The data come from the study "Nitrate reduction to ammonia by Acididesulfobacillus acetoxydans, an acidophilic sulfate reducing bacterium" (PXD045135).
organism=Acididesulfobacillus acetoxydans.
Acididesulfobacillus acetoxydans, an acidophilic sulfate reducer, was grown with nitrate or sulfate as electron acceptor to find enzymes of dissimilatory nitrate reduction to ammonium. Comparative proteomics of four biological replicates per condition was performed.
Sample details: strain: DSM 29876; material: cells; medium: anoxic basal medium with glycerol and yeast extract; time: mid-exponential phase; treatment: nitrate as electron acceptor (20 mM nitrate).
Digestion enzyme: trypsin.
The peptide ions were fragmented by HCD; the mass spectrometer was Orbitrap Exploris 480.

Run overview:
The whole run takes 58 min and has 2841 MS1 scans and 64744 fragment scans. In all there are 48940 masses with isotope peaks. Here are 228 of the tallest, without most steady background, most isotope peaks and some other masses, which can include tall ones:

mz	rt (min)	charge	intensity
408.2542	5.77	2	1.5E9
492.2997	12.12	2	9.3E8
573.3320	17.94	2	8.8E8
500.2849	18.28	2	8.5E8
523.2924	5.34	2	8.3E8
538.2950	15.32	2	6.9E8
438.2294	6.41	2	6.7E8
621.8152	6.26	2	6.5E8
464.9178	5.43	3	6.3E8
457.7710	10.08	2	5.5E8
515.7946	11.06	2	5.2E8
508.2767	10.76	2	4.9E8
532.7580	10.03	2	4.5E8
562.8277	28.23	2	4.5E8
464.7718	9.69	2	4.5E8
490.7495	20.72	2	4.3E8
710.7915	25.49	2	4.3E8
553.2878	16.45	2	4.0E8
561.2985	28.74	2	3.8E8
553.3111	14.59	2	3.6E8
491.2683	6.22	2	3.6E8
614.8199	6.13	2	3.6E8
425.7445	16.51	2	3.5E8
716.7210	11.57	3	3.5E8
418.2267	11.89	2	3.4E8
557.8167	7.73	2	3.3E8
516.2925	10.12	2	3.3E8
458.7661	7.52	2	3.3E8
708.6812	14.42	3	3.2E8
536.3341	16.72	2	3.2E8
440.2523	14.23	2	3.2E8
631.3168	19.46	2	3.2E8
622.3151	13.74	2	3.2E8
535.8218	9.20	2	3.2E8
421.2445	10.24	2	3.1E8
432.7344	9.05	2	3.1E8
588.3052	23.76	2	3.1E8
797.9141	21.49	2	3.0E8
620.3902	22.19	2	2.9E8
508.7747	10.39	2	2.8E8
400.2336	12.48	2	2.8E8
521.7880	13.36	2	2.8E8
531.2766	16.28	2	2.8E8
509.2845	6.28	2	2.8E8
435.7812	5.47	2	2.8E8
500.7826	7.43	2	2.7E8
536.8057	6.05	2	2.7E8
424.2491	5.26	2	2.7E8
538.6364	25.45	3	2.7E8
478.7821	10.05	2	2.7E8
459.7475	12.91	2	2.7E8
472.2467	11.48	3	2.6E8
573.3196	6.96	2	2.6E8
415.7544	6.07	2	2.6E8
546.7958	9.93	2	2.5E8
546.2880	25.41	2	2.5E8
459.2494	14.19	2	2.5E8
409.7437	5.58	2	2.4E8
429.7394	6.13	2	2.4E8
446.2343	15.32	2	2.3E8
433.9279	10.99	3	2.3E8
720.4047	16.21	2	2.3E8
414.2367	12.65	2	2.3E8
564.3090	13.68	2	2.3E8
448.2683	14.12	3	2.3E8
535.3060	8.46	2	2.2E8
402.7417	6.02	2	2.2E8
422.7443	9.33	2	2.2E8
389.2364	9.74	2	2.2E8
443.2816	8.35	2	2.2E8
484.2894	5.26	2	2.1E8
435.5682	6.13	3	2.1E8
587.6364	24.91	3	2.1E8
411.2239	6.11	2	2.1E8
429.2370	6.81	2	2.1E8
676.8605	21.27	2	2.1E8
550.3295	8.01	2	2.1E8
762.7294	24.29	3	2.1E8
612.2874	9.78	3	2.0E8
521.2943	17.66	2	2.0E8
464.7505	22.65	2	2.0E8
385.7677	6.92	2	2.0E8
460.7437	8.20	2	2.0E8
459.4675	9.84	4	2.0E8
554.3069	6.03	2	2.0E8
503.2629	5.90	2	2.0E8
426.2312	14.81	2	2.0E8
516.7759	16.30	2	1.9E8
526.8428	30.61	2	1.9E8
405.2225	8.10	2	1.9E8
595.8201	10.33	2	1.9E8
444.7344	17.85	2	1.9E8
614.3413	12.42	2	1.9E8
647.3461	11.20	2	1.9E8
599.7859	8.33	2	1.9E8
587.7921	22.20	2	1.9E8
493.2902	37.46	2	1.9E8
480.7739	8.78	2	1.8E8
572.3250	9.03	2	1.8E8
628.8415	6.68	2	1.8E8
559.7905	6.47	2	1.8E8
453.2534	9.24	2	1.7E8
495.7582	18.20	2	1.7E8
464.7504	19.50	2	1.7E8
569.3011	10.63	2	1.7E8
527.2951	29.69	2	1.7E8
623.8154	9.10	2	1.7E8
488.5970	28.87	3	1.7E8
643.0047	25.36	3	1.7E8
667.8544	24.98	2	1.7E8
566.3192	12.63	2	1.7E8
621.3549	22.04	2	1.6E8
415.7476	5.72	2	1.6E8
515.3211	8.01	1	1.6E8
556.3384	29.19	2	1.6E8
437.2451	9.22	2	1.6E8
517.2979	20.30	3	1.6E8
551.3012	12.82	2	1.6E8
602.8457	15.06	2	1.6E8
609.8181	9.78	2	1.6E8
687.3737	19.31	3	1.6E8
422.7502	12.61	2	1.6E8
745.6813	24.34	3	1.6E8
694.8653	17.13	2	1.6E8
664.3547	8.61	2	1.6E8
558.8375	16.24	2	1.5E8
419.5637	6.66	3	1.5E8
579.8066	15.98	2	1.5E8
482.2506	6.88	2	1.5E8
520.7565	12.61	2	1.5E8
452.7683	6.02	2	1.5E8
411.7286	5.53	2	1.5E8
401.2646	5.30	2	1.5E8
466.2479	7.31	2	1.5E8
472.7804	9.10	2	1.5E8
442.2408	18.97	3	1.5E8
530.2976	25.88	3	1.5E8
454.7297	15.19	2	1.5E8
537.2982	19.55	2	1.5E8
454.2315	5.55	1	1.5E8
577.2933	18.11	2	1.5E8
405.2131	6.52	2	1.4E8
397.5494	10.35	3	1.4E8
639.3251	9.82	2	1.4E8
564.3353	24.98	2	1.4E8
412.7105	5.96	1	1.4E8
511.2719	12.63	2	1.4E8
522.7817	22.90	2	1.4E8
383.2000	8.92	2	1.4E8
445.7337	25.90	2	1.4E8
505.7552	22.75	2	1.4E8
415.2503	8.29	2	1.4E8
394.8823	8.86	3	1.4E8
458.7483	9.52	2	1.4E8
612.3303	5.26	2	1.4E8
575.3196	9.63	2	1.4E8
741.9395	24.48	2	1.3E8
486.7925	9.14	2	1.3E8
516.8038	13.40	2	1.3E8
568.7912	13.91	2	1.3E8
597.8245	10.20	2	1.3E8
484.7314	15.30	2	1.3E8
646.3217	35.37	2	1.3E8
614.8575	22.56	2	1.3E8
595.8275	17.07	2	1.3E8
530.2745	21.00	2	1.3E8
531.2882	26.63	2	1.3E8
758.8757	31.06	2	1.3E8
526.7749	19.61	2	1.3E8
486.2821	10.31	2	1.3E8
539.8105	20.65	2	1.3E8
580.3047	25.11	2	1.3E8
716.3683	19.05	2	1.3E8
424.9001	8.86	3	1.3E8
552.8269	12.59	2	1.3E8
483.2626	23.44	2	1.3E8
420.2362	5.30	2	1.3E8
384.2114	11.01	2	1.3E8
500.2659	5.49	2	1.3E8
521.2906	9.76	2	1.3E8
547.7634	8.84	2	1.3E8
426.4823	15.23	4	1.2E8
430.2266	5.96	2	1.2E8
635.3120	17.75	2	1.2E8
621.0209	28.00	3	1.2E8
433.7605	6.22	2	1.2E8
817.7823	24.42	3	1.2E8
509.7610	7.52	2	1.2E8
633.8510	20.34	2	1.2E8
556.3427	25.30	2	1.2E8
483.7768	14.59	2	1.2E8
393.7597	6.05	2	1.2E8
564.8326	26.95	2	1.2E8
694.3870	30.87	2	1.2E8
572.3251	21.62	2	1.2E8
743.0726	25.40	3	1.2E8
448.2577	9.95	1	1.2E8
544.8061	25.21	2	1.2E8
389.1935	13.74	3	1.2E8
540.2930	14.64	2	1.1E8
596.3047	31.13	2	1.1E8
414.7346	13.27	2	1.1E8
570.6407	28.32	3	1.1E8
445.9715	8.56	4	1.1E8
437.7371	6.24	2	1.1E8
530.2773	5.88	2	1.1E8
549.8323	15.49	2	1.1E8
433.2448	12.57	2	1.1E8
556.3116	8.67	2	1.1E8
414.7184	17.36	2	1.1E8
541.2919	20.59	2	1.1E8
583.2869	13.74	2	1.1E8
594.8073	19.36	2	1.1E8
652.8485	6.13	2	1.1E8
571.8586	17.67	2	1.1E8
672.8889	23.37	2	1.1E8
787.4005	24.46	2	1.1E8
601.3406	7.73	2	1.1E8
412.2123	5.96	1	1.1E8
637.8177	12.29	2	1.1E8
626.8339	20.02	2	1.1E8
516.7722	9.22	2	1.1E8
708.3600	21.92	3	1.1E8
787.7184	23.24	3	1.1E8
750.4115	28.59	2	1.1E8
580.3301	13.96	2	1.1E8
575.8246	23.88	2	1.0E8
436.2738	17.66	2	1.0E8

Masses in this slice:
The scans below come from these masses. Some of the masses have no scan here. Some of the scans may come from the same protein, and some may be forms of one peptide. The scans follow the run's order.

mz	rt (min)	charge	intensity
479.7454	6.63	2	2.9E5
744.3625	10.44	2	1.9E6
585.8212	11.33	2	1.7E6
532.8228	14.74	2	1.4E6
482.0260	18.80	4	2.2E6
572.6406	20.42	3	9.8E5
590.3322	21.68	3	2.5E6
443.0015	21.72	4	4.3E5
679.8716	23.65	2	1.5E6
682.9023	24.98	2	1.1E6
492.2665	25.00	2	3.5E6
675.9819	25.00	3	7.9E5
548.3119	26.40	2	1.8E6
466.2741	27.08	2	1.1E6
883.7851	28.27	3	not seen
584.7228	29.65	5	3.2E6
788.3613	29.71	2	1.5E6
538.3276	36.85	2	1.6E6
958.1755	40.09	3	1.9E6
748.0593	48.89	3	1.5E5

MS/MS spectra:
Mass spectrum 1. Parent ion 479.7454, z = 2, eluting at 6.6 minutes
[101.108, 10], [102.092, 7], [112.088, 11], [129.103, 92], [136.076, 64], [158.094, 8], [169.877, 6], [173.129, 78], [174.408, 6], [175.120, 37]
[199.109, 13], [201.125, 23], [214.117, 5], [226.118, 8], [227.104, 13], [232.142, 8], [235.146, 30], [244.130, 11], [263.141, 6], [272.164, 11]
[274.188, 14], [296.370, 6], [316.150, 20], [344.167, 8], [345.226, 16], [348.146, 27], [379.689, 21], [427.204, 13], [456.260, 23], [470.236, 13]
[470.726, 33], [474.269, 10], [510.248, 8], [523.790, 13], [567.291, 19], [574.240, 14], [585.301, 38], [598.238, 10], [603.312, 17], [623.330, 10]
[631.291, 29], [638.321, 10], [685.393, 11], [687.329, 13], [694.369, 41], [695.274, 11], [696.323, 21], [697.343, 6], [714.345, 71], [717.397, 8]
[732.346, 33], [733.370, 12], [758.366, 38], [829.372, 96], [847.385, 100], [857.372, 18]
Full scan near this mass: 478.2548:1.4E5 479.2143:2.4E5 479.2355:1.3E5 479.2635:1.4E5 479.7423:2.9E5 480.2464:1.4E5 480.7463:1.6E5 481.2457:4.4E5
Marked peaks:
- 112.088: R-17 immonium
- 158.094: y1-17
- 173.129: a2
- 175.120: y1
- 201.125: b2
- 272.164: b3
- 344.167: y5^2+
- 379.689: y6^2+
- 427.204: y3
- 510.248: y4-64
- 574.240: y4
- 623.330: y5-64
- 687.329: y5
- 694.369: y6-64
- 758.366: y6
Call: SIALM[Oxidation]HDR (firm)
Source protein: Glutamate synthase large subunit domain 1 stand-alone protein (DEACI_1340, A0A8S0XVY5)

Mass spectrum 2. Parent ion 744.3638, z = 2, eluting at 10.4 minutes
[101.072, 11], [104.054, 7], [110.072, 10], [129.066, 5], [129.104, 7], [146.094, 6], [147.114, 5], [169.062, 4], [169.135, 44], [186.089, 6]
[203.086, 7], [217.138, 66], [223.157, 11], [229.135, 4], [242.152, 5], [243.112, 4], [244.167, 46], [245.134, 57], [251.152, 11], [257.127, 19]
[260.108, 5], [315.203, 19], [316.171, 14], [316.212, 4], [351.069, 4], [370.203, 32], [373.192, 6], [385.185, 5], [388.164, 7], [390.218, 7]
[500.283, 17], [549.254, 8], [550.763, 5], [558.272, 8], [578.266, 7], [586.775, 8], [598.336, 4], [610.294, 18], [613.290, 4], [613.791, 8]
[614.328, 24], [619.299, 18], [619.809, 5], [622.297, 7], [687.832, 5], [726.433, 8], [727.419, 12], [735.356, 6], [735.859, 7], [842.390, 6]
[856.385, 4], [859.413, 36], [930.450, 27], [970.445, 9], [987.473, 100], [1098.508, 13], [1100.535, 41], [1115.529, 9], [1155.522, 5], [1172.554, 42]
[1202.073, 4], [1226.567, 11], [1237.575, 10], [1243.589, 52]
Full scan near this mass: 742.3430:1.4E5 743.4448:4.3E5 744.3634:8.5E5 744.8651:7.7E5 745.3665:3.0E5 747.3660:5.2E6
Marked peaks:
- 101.072: Q immonium
- 104.054: M immonium
- 129.066: AG internal
- 129.104: y1-18
- 147.114: y1
- 186.089: GQ internal
- 203.086: MA internal
- 217.138: a2
- 243.112: GQG internal
- 244.167: y2
- 245.134: b2
- 257.127: AGQ internal
- 260.108: MAG internal
- 315.203: y3
- 316.171: b3
- 373.192: b4
- 388.164: MAGQ internal
- 500.283: y5
- 558.272: b6
- 578.266: y12-17^2+
- 586.775: y12^2+
- 613.791: y13-17^2+
- 614.328: y6
- 622.297: y13^2+
- 735.356: precursor-18^2+
- 735.859: precursor-18^2+ M+1
- 842.390: y8-17
- 856.385: b9-18
- 859.413: y8
- 930.450: y9
- 970.445: y10-17
- 987.473: y10
- 1098.508: y11-17
- 1115.529: y11
- 1172.554: y12
- 1226.567: y13-17
- 1243.589: y13
Call: LMAGQGANMNGQAPK (firm)
Source protein: Penicillin binding protein transpeptidase domain (DEACI_0195, A0A8S0WQV9)

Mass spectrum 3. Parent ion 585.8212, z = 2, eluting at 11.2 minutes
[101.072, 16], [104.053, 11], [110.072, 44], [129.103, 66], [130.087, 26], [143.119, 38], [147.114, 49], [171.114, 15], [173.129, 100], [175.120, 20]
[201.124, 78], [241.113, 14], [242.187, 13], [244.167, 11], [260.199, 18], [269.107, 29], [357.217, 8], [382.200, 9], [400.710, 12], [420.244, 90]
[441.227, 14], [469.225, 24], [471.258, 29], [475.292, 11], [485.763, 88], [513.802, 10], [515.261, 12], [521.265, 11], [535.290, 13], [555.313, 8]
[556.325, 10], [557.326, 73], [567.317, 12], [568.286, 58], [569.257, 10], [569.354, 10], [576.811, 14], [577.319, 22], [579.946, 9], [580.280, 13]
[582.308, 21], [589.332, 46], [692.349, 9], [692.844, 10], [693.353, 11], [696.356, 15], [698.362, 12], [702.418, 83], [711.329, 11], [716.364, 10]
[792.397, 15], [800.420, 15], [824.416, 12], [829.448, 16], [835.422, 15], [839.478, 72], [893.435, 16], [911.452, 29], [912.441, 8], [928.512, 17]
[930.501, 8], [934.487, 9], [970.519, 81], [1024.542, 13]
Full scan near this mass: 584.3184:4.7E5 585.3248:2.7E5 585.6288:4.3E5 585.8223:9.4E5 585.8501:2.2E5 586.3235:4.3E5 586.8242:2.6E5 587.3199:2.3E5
Marked peaks:
- 101.072: Q immonium
- 104.053: M immonium
- 110.072: H immonium
- 129.103: y1-18
- 130.087: y1-17
- 147.114: y1
- 173.129: a2
- 201.124: b2
- 241.113: MH-28 internal
- 242.187: y2-18
- 260.199: y2
- 269.107: MH internal
- 420.244: y7^2+
- 441.227: a4
- 469.225: b4
- 475.292: y4
- 485.763: y8^2+
- 535.290: y9^2+
- 576.811: precursor-18^2+
- 582.308: b5
- 589.332: y5
- 696.356: b6
- 702.418: y6
- 839.478: y7
- 893.435: b8-18
- 911.452: b8
- 970.519: y8
- 1024.542: b9
Call: TVMHINSQIK (firm)
Source protein: Glutamate synthase large subunit domain 1 stand-alone protein (DEACI_1340, A0A8S0XVY5)

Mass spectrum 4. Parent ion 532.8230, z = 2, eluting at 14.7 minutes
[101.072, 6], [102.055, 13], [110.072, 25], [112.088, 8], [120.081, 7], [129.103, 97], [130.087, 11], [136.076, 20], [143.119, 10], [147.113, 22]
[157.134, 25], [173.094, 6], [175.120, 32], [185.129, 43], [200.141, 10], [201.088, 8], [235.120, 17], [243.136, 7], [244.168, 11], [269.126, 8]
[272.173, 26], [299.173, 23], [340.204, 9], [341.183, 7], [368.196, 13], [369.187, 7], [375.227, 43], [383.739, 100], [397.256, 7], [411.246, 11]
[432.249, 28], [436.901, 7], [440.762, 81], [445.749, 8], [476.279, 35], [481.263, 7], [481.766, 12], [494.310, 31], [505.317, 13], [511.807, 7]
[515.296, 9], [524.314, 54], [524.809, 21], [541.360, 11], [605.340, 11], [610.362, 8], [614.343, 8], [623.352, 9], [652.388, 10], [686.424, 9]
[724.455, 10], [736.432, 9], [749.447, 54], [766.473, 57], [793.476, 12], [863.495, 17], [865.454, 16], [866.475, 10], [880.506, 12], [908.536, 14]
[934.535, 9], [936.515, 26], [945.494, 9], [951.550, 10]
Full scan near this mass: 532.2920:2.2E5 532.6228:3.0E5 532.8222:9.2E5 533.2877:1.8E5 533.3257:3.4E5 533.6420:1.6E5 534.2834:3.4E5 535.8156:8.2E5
Marked peaks:
- 101.072: Q immonium
- 112.088: R-17 immonium
- 157.134: a2
- 175.120: y1
- 185.129: b2
- 272.173: y2
- 299.173: b3
- 375.227: y6-17^2+
- 383.739: y6^2+
- 411.246: y3-17
- 432.249: y7-17^2+
- 440.762: y7^2+
- 476.279: y8^2+
- 524.314: precursor-17^2+
- 541.360: y4
- 652.388: y5-17
- 749.447: y6-17
- 766.473: y6
- 793.476: b7
- 863.495: y7-17
- 880.506: y7
- 934.535: y8-17
- 951.550: y8
Call: LANPQIRPR (firm)
Source protein: asparagine synthase (glutamine-hydrolyzing) (DEACI_2460, A0A8S0WZ31)

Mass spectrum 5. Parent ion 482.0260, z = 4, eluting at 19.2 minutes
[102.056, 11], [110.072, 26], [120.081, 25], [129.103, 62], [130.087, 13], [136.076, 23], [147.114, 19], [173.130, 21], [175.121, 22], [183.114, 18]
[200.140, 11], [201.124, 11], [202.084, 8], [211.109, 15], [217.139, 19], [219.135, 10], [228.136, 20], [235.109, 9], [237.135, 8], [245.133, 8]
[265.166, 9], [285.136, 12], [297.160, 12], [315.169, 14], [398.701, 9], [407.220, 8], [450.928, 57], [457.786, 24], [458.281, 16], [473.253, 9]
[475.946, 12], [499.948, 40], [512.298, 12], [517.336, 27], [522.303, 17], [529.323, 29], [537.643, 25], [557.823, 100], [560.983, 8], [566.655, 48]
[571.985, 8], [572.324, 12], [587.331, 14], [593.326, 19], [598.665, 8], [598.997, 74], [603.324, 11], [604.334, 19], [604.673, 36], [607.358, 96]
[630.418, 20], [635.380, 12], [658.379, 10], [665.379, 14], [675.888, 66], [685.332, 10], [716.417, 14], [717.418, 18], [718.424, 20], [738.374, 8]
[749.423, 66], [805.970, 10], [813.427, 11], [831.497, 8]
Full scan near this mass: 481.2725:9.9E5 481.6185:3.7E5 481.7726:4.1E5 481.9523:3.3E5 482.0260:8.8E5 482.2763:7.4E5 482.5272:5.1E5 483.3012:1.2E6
Marked peaks:
- 102.056: E immonium
- 110.072: H immonium
- 120.081: F immonium
- 173.130: SL-28 internal
- 175.121: y1
- 183.114: SL-18 internal
- 200.140: a2
- 201.124: SL internal
- 202.084: NS internal
- 211.109: b2-17
- 228.136: b2
- 237.135: HV internal
- 265.166: y4^2+
- 285.136: FH internal
- 297.160: b3-18
- 315.169: b3
- 450.928: y12^3+
- 457.786: y8^2+
- 499.948: y13^3+
- 512.298: y4-17
- 522.303: y9^2+
- 529.323: y4
- 537.643: y14^3+
- 557.823: y10^2+
- 566.655: y15^3+
- 604.673: y16^3+
- 607.358: y11^2+
- 675.888: y12^2+
- 749.423: y13^2+
- 805.970: y14^2+
Call: LNSLFHVAESGKIPTRR (firm)
Source protein: Glutamate synthase large subunit domain 1 stand-alone protein (DEACI_1340, A0A8S0XVY5)

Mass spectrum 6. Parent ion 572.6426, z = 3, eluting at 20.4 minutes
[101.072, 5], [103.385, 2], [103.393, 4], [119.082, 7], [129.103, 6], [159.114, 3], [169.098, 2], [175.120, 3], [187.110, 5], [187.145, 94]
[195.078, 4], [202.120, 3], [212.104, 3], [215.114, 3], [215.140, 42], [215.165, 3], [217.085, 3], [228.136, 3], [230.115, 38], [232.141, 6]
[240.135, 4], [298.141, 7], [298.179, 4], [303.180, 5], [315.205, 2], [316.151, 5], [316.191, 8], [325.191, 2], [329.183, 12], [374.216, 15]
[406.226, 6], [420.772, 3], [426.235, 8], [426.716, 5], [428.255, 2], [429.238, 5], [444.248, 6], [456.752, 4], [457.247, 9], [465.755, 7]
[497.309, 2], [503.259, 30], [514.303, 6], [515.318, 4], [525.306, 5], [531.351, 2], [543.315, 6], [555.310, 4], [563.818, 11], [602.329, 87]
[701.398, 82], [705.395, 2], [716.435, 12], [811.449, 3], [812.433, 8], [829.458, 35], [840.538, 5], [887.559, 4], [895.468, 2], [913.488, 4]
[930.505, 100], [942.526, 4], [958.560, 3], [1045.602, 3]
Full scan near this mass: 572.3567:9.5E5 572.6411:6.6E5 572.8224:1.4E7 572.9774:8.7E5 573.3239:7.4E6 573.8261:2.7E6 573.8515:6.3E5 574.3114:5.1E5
Marked peaks: no ion series assigned
Call: not identified
Several fragments fit a peptide of similar m/z: TITQVVEAAGR/2 at m/z 572.82, with y1 175.120, b2 215.140, y2 232.141, y3 303.180, y4 374.216, b4 444.248, y5 503.259, b5 543.315, y6 602.329, y7 701.398, y8 829.458, y9 930.505

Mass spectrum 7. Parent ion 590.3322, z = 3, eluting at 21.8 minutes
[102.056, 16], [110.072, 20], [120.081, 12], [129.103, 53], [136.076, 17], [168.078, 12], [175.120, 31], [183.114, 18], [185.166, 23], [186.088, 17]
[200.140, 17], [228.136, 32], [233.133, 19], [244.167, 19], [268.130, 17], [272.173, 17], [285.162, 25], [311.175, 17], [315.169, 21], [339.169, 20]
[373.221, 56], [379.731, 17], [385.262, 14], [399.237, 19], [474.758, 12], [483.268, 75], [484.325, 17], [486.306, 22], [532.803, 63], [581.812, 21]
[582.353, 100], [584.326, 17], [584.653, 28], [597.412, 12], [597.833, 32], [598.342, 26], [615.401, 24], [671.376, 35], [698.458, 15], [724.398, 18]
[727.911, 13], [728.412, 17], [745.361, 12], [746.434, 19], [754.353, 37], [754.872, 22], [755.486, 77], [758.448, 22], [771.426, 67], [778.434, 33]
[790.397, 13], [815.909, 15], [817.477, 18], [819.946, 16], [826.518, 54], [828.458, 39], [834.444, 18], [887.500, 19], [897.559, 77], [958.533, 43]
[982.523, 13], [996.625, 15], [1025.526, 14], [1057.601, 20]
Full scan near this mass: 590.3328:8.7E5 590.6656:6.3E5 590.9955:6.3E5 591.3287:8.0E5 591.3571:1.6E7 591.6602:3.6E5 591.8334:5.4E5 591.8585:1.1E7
Compared with scan 5, this peptide measures about 156.10 Da lighter. Recurring here: that scan's b2, b3 and y1. Moved by the same mass, divided by the ion's charge: scan 5's y4 to 373.221 (y3 here), y8^2+ to 379.731 (y7^2+ here), y12^2+ to 597.833 (y11^2+ here), y13^2+ to 671.376 (y12^2+ here), y14^2+ to 727.911 (y13^2+ here).
Marked peaks:
- 102.056: E immonium
- 110.072: H immonium
- 120.081: F immonium
- 175.120: y1
- 200.140: a2
- 228.136: b2
- 315.169: b3
- 373.221: y3
- 379.731: y7^2+
- 486.306: y4
- 584.326: precursor-18^3+
- 584.653: precursor-17^3+
- 597.833: y11^2+
- 671.376: y12^2+
- 727.911: y13^2+
- 728.412: y13^2+ M+1
- 758.448: y7
- 771.426: y14^2+
- 819.946: y15-17^2+
- 828.458: y15^2+
- 887.500: y8
- 958.533: y9
- 1057.601: y10
Call: LNSLFHVAESGKIPTR (firm)
Source protein: Glutamate synthase large subunit domain 1 stand-alone protein (DEACI_1340, A0A8S0XVY5)

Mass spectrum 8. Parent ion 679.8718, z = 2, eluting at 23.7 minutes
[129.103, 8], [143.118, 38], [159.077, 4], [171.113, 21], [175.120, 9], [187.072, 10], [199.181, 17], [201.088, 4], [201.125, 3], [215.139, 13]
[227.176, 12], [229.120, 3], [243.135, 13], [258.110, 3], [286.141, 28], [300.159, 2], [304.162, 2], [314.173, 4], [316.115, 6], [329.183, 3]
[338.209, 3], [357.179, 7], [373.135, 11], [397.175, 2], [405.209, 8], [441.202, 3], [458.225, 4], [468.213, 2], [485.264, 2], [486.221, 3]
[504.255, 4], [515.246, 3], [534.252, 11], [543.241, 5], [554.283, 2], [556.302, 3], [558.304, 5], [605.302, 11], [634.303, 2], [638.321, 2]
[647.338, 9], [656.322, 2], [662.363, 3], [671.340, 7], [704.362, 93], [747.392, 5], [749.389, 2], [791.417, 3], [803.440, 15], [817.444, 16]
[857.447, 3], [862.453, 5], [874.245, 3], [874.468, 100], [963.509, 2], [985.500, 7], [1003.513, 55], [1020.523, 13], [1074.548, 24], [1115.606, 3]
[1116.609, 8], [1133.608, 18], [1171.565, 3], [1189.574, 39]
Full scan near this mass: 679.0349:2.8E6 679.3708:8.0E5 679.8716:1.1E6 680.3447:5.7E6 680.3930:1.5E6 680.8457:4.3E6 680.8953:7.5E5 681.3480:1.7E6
Marked peaks:
- 159.077: GT internal
- 175.120: y1
- 199.181: IL-28 internal
- 201.088: EA internal
- 201.125: VT internal
- 215.139: a2
- 227.176: IL internal
- 243.135: b2
- 300.159: EAV internal
- 314.173: LEA internal
- 338.209: b3-18
- 485.264: b4
- 504.255: y5
- 556.302: b5
- 605.302: y6
- 704.362: y7
- 803.440: y8
- 857.447: y9-17
- 874.468: y9
- 985.500: y10-18
- 1003.513: y10
- 1116.609: y11
Call: EILEAVVTNGTGR (firm)
Source protein: Penicillin binding protein transpeptidase domain (DEACI_0195, A0A8S0WQV9)
Probably co-isolated: GIDAEGLGLETER/2 at m/z 680.35, with b2 171.113, b3 286.141, y2 304.162, b4 357.179, y3 405.209, b5 486.221, y4 534.252, b6 543.241, y5 647.338, y7 817.444, y10 1074.548, y11 1189.574

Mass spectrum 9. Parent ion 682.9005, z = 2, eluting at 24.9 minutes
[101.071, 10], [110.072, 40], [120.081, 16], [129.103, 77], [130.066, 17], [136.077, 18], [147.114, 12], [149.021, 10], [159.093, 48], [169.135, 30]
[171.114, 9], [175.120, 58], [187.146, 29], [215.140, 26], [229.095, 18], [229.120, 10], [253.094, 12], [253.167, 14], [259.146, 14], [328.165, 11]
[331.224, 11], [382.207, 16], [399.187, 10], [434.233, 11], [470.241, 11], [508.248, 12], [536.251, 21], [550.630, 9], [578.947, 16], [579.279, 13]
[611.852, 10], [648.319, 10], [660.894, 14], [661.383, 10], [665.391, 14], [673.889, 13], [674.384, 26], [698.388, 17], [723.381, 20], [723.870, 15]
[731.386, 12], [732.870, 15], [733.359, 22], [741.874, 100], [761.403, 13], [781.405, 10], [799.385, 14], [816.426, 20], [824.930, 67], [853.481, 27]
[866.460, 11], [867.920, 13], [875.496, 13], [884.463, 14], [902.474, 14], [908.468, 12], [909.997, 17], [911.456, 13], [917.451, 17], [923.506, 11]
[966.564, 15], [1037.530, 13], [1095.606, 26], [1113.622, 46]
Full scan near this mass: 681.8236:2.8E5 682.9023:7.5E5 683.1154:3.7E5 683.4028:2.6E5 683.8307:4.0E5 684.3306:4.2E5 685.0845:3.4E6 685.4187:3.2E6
Marked peaks:
- 136.077: Y immonium
- 175.120: y1
- 253.167: b2-17
- 382.207: b3-17
- 673.889: precursor-18^2+
- 674.384: precursor-17^2+
- 853.481: y7
- 875.496: b7
- 966.564: y8
- 1095.606: y9
Call: LREISYLTLTR (firm)
Source protein: asparagine synthase (glutamine-hydrolyzing) (DEACI_2460, A0A8S0WZ31)

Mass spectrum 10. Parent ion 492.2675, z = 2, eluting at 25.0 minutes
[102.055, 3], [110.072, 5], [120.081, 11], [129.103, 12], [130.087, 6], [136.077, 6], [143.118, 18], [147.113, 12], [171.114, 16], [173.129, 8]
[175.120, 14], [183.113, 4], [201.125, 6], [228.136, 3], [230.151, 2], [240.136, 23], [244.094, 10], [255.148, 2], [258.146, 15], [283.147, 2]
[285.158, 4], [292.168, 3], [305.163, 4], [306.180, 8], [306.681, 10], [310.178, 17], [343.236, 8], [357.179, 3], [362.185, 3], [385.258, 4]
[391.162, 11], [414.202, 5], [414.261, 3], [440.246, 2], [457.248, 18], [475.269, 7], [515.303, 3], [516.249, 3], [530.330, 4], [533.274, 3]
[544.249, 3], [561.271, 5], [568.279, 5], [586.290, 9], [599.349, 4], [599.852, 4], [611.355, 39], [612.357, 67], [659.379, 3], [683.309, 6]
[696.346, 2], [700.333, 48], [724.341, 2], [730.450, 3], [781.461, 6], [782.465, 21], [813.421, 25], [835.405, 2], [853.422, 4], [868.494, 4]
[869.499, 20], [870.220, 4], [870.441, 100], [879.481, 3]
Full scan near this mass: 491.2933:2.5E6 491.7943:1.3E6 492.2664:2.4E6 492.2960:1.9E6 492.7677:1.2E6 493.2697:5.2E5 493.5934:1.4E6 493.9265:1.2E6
Marked peaks:
- 102.055: E immonium
- 120.081: F immonium
- 129.103: y1-18
- 130.087: y1-17
- 136.077: Y immonium
- 143.118: a2
- 147.113: y1
- 171.114: b2
- 228.136: IN internal
- 244.094: NE internal
- 285.158: GIN internal
- 292.168: y2-18
- 310.178: y2
- 357.179: INE internal
- 391.162: NEF internal
- 414.202: GINE internal
- 457.248: y3
- 568.279: y4-18
- 586.290: y4
- 683.309: y5-17
- 700.333: y5
- 813.421: y6
- 853.422: y7-17
- 870.441: y7
Call: LGINEFYK (firm)
Source protein: Penicillin binding protein transpeptidase domain (DEACI_0195, A0A8S0WQV9)
Probably co-isolated: LSGLPELPR/2 at m/z 491.29, with y1 175.120, b2 201.125, b3 258.146, y3 385.258, y5 611.355, y7 781.461, y8 868.494

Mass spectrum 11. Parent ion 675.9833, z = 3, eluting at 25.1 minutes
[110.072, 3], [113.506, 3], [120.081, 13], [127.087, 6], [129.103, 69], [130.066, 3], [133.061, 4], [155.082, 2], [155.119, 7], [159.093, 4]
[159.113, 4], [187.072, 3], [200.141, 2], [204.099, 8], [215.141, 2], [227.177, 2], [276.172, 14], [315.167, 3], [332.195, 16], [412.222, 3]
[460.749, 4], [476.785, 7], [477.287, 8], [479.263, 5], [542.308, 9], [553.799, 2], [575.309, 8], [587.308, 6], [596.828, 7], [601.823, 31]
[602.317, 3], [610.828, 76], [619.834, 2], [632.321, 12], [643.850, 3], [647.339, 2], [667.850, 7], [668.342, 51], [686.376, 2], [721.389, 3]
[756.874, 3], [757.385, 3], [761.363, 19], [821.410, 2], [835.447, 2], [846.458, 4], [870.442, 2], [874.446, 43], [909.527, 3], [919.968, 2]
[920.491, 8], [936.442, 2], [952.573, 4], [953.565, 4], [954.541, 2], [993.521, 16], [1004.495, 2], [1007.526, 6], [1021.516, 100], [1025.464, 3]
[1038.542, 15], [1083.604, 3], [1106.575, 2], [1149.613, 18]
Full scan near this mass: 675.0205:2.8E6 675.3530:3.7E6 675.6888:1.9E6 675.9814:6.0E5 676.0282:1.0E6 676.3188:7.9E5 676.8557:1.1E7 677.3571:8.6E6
Marked peaks:
- 110.072: H immonium
- 120.081: F immonium
- 127.087: a2
- 155.082: b2
- 159.093: W immonium
- 412.222: y7^2+
- 460.749: y8^2+
- 553.799: y10^2+
- 587.308: y5
- 686.376: y6
- 821.410: y14^2+
- 920.491: y8
- 936.442: y16^2+
- 1007.526: y9
Call: GPDDEGYWVSPHVAFGHR (good)
Source protein: asparagine synthase (glutamine-hydrolyzing) (DEACI_2460, A0A8S0WZ31)
Probably co-isolated: VNRFDELFKAN/2 at m/z 676.86, with y1 133.061, y2 204.099, y3 332.195, y4 479.263, b5 632.321, y6 721.389, b6 761.363, b7 874.446, b8 1021.516, b9 1149.613

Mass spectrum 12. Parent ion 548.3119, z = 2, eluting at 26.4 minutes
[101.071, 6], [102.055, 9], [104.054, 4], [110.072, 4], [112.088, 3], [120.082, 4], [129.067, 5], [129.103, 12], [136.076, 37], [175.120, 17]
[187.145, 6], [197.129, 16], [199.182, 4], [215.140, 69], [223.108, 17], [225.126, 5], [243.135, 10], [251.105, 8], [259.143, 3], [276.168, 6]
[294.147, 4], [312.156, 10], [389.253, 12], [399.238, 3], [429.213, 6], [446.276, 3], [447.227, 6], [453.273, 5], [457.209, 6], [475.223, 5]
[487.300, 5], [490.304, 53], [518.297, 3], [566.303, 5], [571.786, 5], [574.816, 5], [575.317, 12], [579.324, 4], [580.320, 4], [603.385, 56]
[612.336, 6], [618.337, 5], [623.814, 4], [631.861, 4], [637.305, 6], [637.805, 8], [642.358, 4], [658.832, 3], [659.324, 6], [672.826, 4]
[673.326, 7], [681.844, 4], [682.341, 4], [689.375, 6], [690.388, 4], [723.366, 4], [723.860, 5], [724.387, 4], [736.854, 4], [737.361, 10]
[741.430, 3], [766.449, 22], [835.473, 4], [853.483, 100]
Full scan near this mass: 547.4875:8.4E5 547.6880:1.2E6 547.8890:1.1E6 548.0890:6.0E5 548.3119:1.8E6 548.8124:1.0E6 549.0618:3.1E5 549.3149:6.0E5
Marked peaks:
- 102.055: a1
- 112.088: R-17 immonium
- 136.076: Y immonium
- 175.120: y1
- 215.140: a2
- 223.108: SY-28 internal
- 225.126: b2-18
- 243.135: b2
- 251.105: SY internal
- 259.143: y2-17
- 276.168: y2
- 312.156: b3-18
- 389.253: y3
- 475.223: b4-18
- 490.304: y4
- 603.385: y5
- 766.449: y6
- 835.473: y7-18
- 853.483: y7
Call: EISYLTLTR (firm)
Source protein: asparagine synthase (glutamine-hydrolyzing) (DEACI_2460, A0A8S0WZ31)

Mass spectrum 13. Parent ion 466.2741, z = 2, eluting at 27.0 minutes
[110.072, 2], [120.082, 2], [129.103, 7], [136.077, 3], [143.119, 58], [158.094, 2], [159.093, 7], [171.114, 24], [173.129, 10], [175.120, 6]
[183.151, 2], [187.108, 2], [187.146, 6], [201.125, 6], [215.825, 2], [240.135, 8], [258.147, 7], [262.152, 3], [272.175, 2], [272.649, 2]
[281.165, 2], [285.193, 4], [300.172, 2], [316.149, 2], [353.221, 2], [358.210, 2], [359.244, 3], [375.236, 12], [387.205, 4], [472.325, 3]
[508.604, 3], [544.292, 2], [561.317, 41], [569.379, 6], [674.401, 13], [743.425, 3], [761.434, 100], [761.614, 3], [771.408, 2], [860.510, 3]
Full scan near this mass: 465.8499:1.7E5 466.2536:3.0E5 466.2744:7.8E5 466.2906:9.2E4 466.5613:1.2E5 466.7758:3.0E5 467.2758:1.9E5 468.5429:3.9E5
Marked peaks:
- 143.119: a2
- 158.094: y1-17
- 159.093: W immonium
- 171.114: b2
- 173.129: SL-28 internal
- 175.120: y1
- 187.108: VS internal
- 201.125: SL internal
- 240.135: b3-18
- 258.147: b3
- 262.152: y2
- 272.175: LW-28 internal
- 272.649: y4-17^2+
- 281.165: y4^2+
- 300.172: LW internal
- 353.221: b4-18
- 358.210: y3-17
- 375.236: y3
- 387.205: SLW internal
- 544.292: y4-17
- 561.317: y4
- 674.401: y5
- 743.425: y6-18
- 761.434: y6
- 860.510: y7
Call: AVSLWLSR (firm)
Source protein: asparagine synthase (glutamine-hydrolyzing) (DEACI_2460, A0A8S0WZ31)

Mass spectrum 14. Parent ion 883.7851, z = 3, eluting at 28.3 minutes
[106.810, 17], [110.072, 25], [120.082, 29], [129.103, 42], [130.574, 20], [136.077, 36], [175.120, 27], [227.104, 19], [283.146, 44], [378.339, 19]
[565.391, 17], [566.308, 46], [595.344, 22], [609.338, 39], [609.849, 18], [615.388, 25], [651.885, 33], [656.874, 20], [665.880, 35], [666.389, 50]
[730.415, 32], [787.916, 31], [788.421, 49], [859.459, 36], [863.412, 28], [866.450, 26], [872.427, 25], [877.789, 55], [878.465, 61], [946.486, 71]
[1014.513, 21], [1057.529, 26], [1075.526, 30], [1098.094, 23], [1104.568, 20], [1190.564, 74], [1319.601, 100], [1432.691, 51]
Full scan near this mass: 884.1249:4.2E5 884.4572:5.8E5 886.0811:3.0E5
Marked peaks:
- 120.082: F immonium
- 136.077: Y immonium
- 175.120: y1
- 227.104: PE internal
- 283.146: a2
- 566.308: b4
- 609.338: b10^2+
- 615.388: y5
- 656.874: b11-18^2+
- 665.880: b11^2+
- 730.415: y6
- 787.916: b13^2+
- 788.421: b13^2+ M+1
- 859.459: y7
- 872.427: y15-18^2+
- 877.789: precursor-18^3+
- 946.486: y8
- 1057.529: y9-18
- 1075.526: y9
- 1104.568: b9
- 1190.564: y10
- 1319.601: y11
- 1432.691: y12
Call: YFVRPKPESLLEDESEDELVVR (firm)
Source protein: Glutamate synthase large subunit domain 1 stand-alone protein (DEACI_1340, A0A8S0XVY5)

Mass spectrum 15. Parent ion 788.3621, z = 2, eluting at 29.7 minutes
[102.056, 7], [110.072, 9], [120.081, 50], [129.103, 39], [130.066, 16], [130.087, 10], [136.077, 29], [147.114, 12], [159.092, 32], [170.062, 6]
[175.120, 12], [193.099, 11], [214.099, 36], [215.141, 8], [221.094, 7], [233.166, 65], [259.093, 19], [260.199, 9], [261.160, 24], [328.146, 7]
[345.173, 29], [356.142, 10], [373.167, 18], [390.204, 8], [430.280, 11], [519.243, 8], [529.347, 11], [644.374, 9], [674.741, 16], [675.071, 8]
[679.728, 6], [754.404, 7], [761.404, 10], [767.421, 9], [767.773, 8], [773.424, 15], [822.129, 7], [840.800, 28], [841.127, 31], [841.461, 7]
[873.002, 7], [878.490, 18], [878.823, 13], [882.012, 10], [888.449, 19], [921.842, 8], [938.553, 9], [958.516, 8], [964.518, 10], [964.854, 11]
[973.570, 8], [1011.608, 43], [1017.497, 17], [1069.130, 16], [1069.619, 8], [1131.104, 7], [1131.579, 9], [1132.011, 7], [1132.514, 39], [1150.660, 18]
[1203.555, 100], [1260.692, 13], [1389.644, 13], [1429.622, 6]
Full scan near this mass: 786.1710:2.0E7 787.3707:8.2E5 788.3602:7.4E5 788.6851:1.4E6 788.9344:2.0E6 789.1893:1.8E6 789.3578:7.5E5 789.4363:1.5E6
Marked peaks:
- 102.056: E immonium
- 159.092: W immonium
- 175.120: y1
- 345.173: a2
- 373.167: b2
- 430.280: y4
- 529.347: y5
- 644.374: y6
- 773.424: y7
- 888.449: y8
- 1017.497: y9
- 1132.514: y10
- 1203.555: y11
- 1389.644: y12
Call: WWADEDEDVAAIR (firm)
Source protein: Penicillin binding protein transpeptidase domain (DEACI_0195, A0A8S0WQV9)

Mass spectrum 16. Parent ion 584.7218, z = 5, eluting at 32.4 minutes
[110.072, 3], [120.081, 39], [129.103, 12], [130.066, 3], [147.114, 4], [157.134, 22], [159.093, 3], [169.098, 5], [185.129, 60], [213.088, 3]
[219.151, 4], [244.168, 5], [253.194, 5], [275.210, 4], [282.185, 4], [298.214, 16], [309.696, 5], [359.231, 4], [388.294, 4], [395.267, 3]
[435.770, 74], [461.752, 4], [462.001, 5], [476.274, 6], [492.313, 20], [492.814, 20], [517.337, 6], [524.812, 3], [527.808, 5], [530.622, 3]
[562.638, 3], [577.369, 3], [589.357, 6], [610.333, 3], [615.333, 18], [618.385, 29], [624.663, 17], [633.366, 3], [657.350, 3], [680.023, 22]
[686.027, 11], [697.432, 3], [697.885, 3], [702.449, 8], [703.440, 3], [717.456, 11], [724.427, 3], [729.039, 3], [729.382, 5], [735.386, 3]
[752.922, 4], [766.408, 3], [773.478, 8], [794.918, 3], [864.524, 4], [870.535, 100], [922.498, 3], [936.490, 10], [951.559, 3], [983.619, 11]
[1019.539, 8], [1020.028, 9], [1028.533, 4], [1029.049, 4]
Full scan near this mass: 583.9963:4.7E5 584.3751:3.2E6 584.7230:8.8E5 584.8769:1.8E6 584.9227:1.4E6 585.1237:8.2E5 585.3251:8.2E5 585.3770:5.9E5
Marked peaks:
- 120.081: F immonium
- 129.103: y1-18
- 147.114: y1
- 157.134: a2
- 185.129: b2
- 359.231: y6^2+
- 476.274: y4
- 657.350: y12-17^2+
- 717.456: y6
- 1029.049: b21-17^2+
Call: IADGIAKTGKPVAYFGIEGQGELKTVEK (tentative)
Source protein: (2R)-sulfolactate sulfo-lyase subunit beta (DEACI_0052, A0A8S0WR55), if the peptide is right

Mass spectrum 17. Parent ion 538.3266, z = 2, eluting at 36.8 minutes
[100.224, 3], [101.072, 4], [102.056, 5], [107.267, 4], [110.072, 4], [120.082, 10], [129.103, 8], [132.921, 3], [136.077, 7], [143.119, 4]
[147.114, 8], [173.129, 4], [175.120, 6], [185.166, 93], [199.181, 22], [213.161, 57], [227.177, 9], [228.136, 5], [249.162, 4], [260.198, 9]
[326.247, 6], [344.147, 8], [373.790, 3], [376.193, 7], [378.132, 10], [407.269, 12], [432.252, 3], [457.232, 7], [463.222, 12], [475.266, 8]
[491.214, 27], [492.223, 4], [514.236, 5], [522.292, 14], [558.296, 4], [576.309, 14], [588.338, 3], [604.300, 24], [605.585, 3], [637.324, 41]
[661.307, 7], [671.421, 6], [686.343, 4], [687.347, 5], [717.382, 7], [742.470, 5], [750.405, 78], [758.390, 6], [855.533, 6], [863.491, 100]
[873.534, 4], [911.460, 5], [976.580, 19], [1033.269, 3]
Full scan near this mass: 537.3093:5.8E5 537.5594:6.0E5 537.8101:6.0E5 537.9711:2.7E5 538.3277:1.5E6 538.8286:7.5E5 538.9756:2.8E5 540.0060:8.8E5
Marked peaks:
- 120.082: F immonium
- 129.103: y1-18
- 147.114: y1
- 185.166: a2
- 199.181: LI-28 internal
- 213.161: b2
- 227.177: LI internal
- 260.198: y2
- 326.247: b3
- 344.147: IDD internal
- 378.132: DDF internal
- 407.269: y3
- 432.252: y7^2+
- 457.232: IIDD internal
- 491.214: IDDF internal
- 522.292: y4
- 637.324: y5
- 750.405: y6
- 863.491: y7
- 976.580: y8
Call: VLIIDDFIK (firm)
Source protein: Phosphoribosyl transferase domain protein (DEACI_0523, A0A8S0W6J1)

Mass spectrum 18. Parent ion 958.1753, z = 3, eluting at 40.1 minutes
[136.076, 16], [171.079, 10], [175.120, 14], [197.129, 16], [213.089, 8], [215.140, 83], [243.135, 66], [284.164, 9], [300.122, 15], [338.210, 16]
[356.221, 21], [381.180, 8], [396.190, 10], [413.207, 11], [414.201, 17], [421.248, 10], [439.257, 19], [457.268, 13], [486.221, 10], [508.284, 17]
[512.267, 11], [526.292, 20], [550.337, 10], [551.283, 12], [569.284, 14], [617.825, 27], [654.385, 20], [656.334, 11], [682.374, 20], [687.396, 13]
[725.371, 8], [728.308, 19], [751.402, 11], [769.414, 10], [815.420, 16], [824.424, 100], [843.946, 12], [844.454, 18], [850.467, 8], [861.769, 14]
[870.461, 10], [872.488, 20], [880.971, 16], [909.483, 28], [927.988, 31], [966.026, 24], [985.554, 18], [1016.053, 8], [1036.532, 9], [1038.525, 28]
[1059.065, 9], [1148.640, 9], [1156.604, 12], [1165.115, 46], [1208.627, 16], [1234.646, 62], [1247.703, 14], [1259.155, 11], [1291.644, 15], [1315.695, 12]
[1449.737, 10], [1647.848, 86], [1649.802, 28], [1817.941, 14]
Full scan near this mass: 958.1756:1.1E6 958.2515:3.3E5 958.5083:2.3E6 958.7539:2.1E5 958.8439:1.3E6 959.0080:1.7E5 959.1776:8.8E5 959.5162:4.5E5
Marked peaks:
- 136.076: Y immonium
- 175.120: y1
- 197.129: PV internal
- 213.089: PD internal
- 215.140: a2
- 243.135: b2
- 300.122: SPD internal
- 338.210: b3-18
- 356.221: b3
- 414.201: PTGGT internal
- 439.257: b4-18
- 457.268: b4
- 526.292: b5-18
- 550.337: y4
- 617.825: y10^2+
- 687.396: y5
- 725.371: y13^2+
- 815.420: y15-18^2+
- 824.424: y15^2+
- 850.467: y6
- 880.971: y16^2+
- 909.483: y17^2+
- 966.026: y18^2+
- 1038.525: y8
- 1059.065: y20^2+
- 1156.604: y22-17^2+
- 1165.115: y22^2+
- 1208.627: y23^2+
- 1234.646: y10
- 1259.155: y24^2+
- 1315.695: y25^2+
- 1449.737: y13
- 1647.848: y15
- 1817.941: y17
Call: EILTSPDSVLGLPTGGTPVGMYHYLVR (firm)
Source protein: Glucosamine-6-phosphate deaminase (nagB, A0A8S0W452)

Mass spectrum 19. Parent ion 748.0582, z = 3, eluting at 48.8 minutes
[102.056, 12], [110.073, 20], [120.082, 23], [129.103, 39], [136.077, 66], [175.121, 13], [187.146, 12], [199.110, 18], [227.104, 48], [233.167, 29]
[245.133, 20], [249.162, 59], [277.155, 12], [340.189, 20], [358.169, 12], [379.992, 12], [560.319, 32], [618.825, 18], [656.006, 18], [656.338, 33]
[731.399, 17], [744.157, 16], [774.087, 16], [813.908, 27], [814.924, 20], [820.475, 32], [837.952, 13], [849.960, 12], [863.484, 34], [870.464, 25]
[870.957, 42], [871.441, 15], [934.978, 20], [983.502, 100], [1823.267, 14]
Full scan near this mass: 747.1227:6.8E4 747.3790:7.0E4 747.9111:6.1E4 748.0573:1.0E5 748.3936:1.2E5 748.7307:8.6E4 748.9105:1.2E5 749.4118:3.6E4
Marked peaks:
- 102.056: E immonium
- 120.082: F immonium
- 136.077: Y immonium
- 175.121: y1
- 199.110: PE-28 internal
- 227.104: PE internal
- 249.162: a2
- 277.155: b2
- 340.189: IPE internal
- 560.319: y6
- 656.006: y18^3+
- 656.338: y18^3+ M+1
- 813.908: y15^2+
- 820.475: y8
- 870.464: y16^2+
- 934.978: y17^2+
- 983.502: y18^2+
Call: YIPEISFEEADKFLSGLAGR (good)
Source protein: Phosphoribosyl transferase domain protein (DEACI_0523, A0A8S0W6J1)

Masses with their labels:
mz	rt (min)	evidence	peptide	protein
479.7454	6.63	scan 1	SIALM[Oxidation]HDR	Glutamate synthase large subunit domain 1 stand-alone protein (A0A8S0XVY5)
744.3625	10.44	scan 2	LMAGQGANMNGQAPK	Penicillin binding protein transpeptidase domain (A0A8S0WQV9)
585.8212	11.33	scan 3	TVMHINSQIK	Glutamate synthase large subunit domain 1 stand-alone protein (A0A8S0XVY5)
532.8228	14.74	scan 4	LANPQIRPR	asparagine synthase (glutamine-hydrolyzing) (A0A8S0WZ31)
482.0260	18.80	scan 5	LNSLFHVAESGKIPTRR	Glutamate synthase large subunit domain 1 stand-alone protein (A0A8S0XVY5)
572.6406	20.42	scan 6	unlabelled	-
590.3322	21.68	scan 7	LNSLFHVAESGKIPTR	Glutamate synthase large subunit domain 1 stand-alone protein (A0A8S0XVY5)
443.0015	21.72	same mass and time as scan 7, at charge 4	LNSLFHVAESGKIPTR	Glutamate synthase large subunit domain 1 stand-alone protein (A0A8S0XVY5)
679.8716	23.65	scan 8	EILEAVVTNGTGR	Penicillin binding protein transpeptidase domain (A0A8S0WQV9)
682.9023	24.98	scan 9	LREISYLTLTR	asparagine synthase (glutamine-hydrolyzing) (A0A8S0WZ31)
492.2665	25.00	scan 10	LGINEFYK	Penicillin binding protein transpeptidase domain (A0A8S0WQV9)
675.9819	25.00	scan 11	GPDDEGYWVSPHVAFGHR	asparagine synthase (glutamine-hydrolyzing) (A0A8S0WZ31)
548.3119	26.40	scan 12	EISYLTLTR	asparagine synthase (glutamine-hydrolyzing) (A0A8S0WZ31)
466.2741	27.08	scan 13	AVSLWLSR	asparagine synthase (glutamine-hydrolyzing) (A0A8S0WZ31)
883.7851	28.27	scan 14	YFVRPKPESLLEDESEDELVVR	Glutamate synthase large subunit domain 1 stand-alone protein (A0A8S0XVY5)
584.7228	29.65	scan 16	IADGIAKTGKPVAYFGIEGQGELKTVEK (only a guess)	(2R)-sulfolactate sulfo-lyase subunit beta (A0A8S0WR55), if the peptide is right
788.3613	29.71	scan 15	WWADEDEDVAAIR	Penicillin binding protein transpeptidase domain (A0A8S0WQV9)
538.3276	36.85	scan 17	VLIIDDFIK	Phosphoribosyl transferase domain protein (A0A8S0W6J1)
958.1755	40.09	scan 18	EILTSPDSVLGLPTGGTPVGMYHYLVR	nagB
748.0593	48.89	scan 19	YIPEISFEEADKFLSGLAGR	Phosphoribosyl transferase domain protein (A0A8S0W6J1)

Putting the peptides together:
- Scans 1, 3, 5, 7 and 14: 5 peptides of Glutamate synthase large subunit domain 1 stand-alone protein (DEACI_1340, A0A8S0XVY5). These scans cover residues 34-41, 81-97 and 110-141 of its 364 residues.
- Scans 2, 8, 10 and 15: 4 peptides of Penicillin binding protein transpeptidase domain (DEACI_0195, A0A8S0WQV9). These scans cover residues 236-250, 366-373, 475-487 and 657-669 of its 685 residues.
- Scans 4, 9, 11, 12 and 13: 5 peptides of asparagine synthase (glutamine-hydrolyzing) (DEACI_2460, A0A8S0WZ31). These scans cover residues 32-49, 168-176, 462-472 and 554-561 of its 624 residues.
- Scans 17 and 19: 2 peptides of Phosphoribosyl transferase domain protein (DEACI_0523, A0A8S0W6J1). These scans cover residues 75-94 and 203-211 of its 273 residues.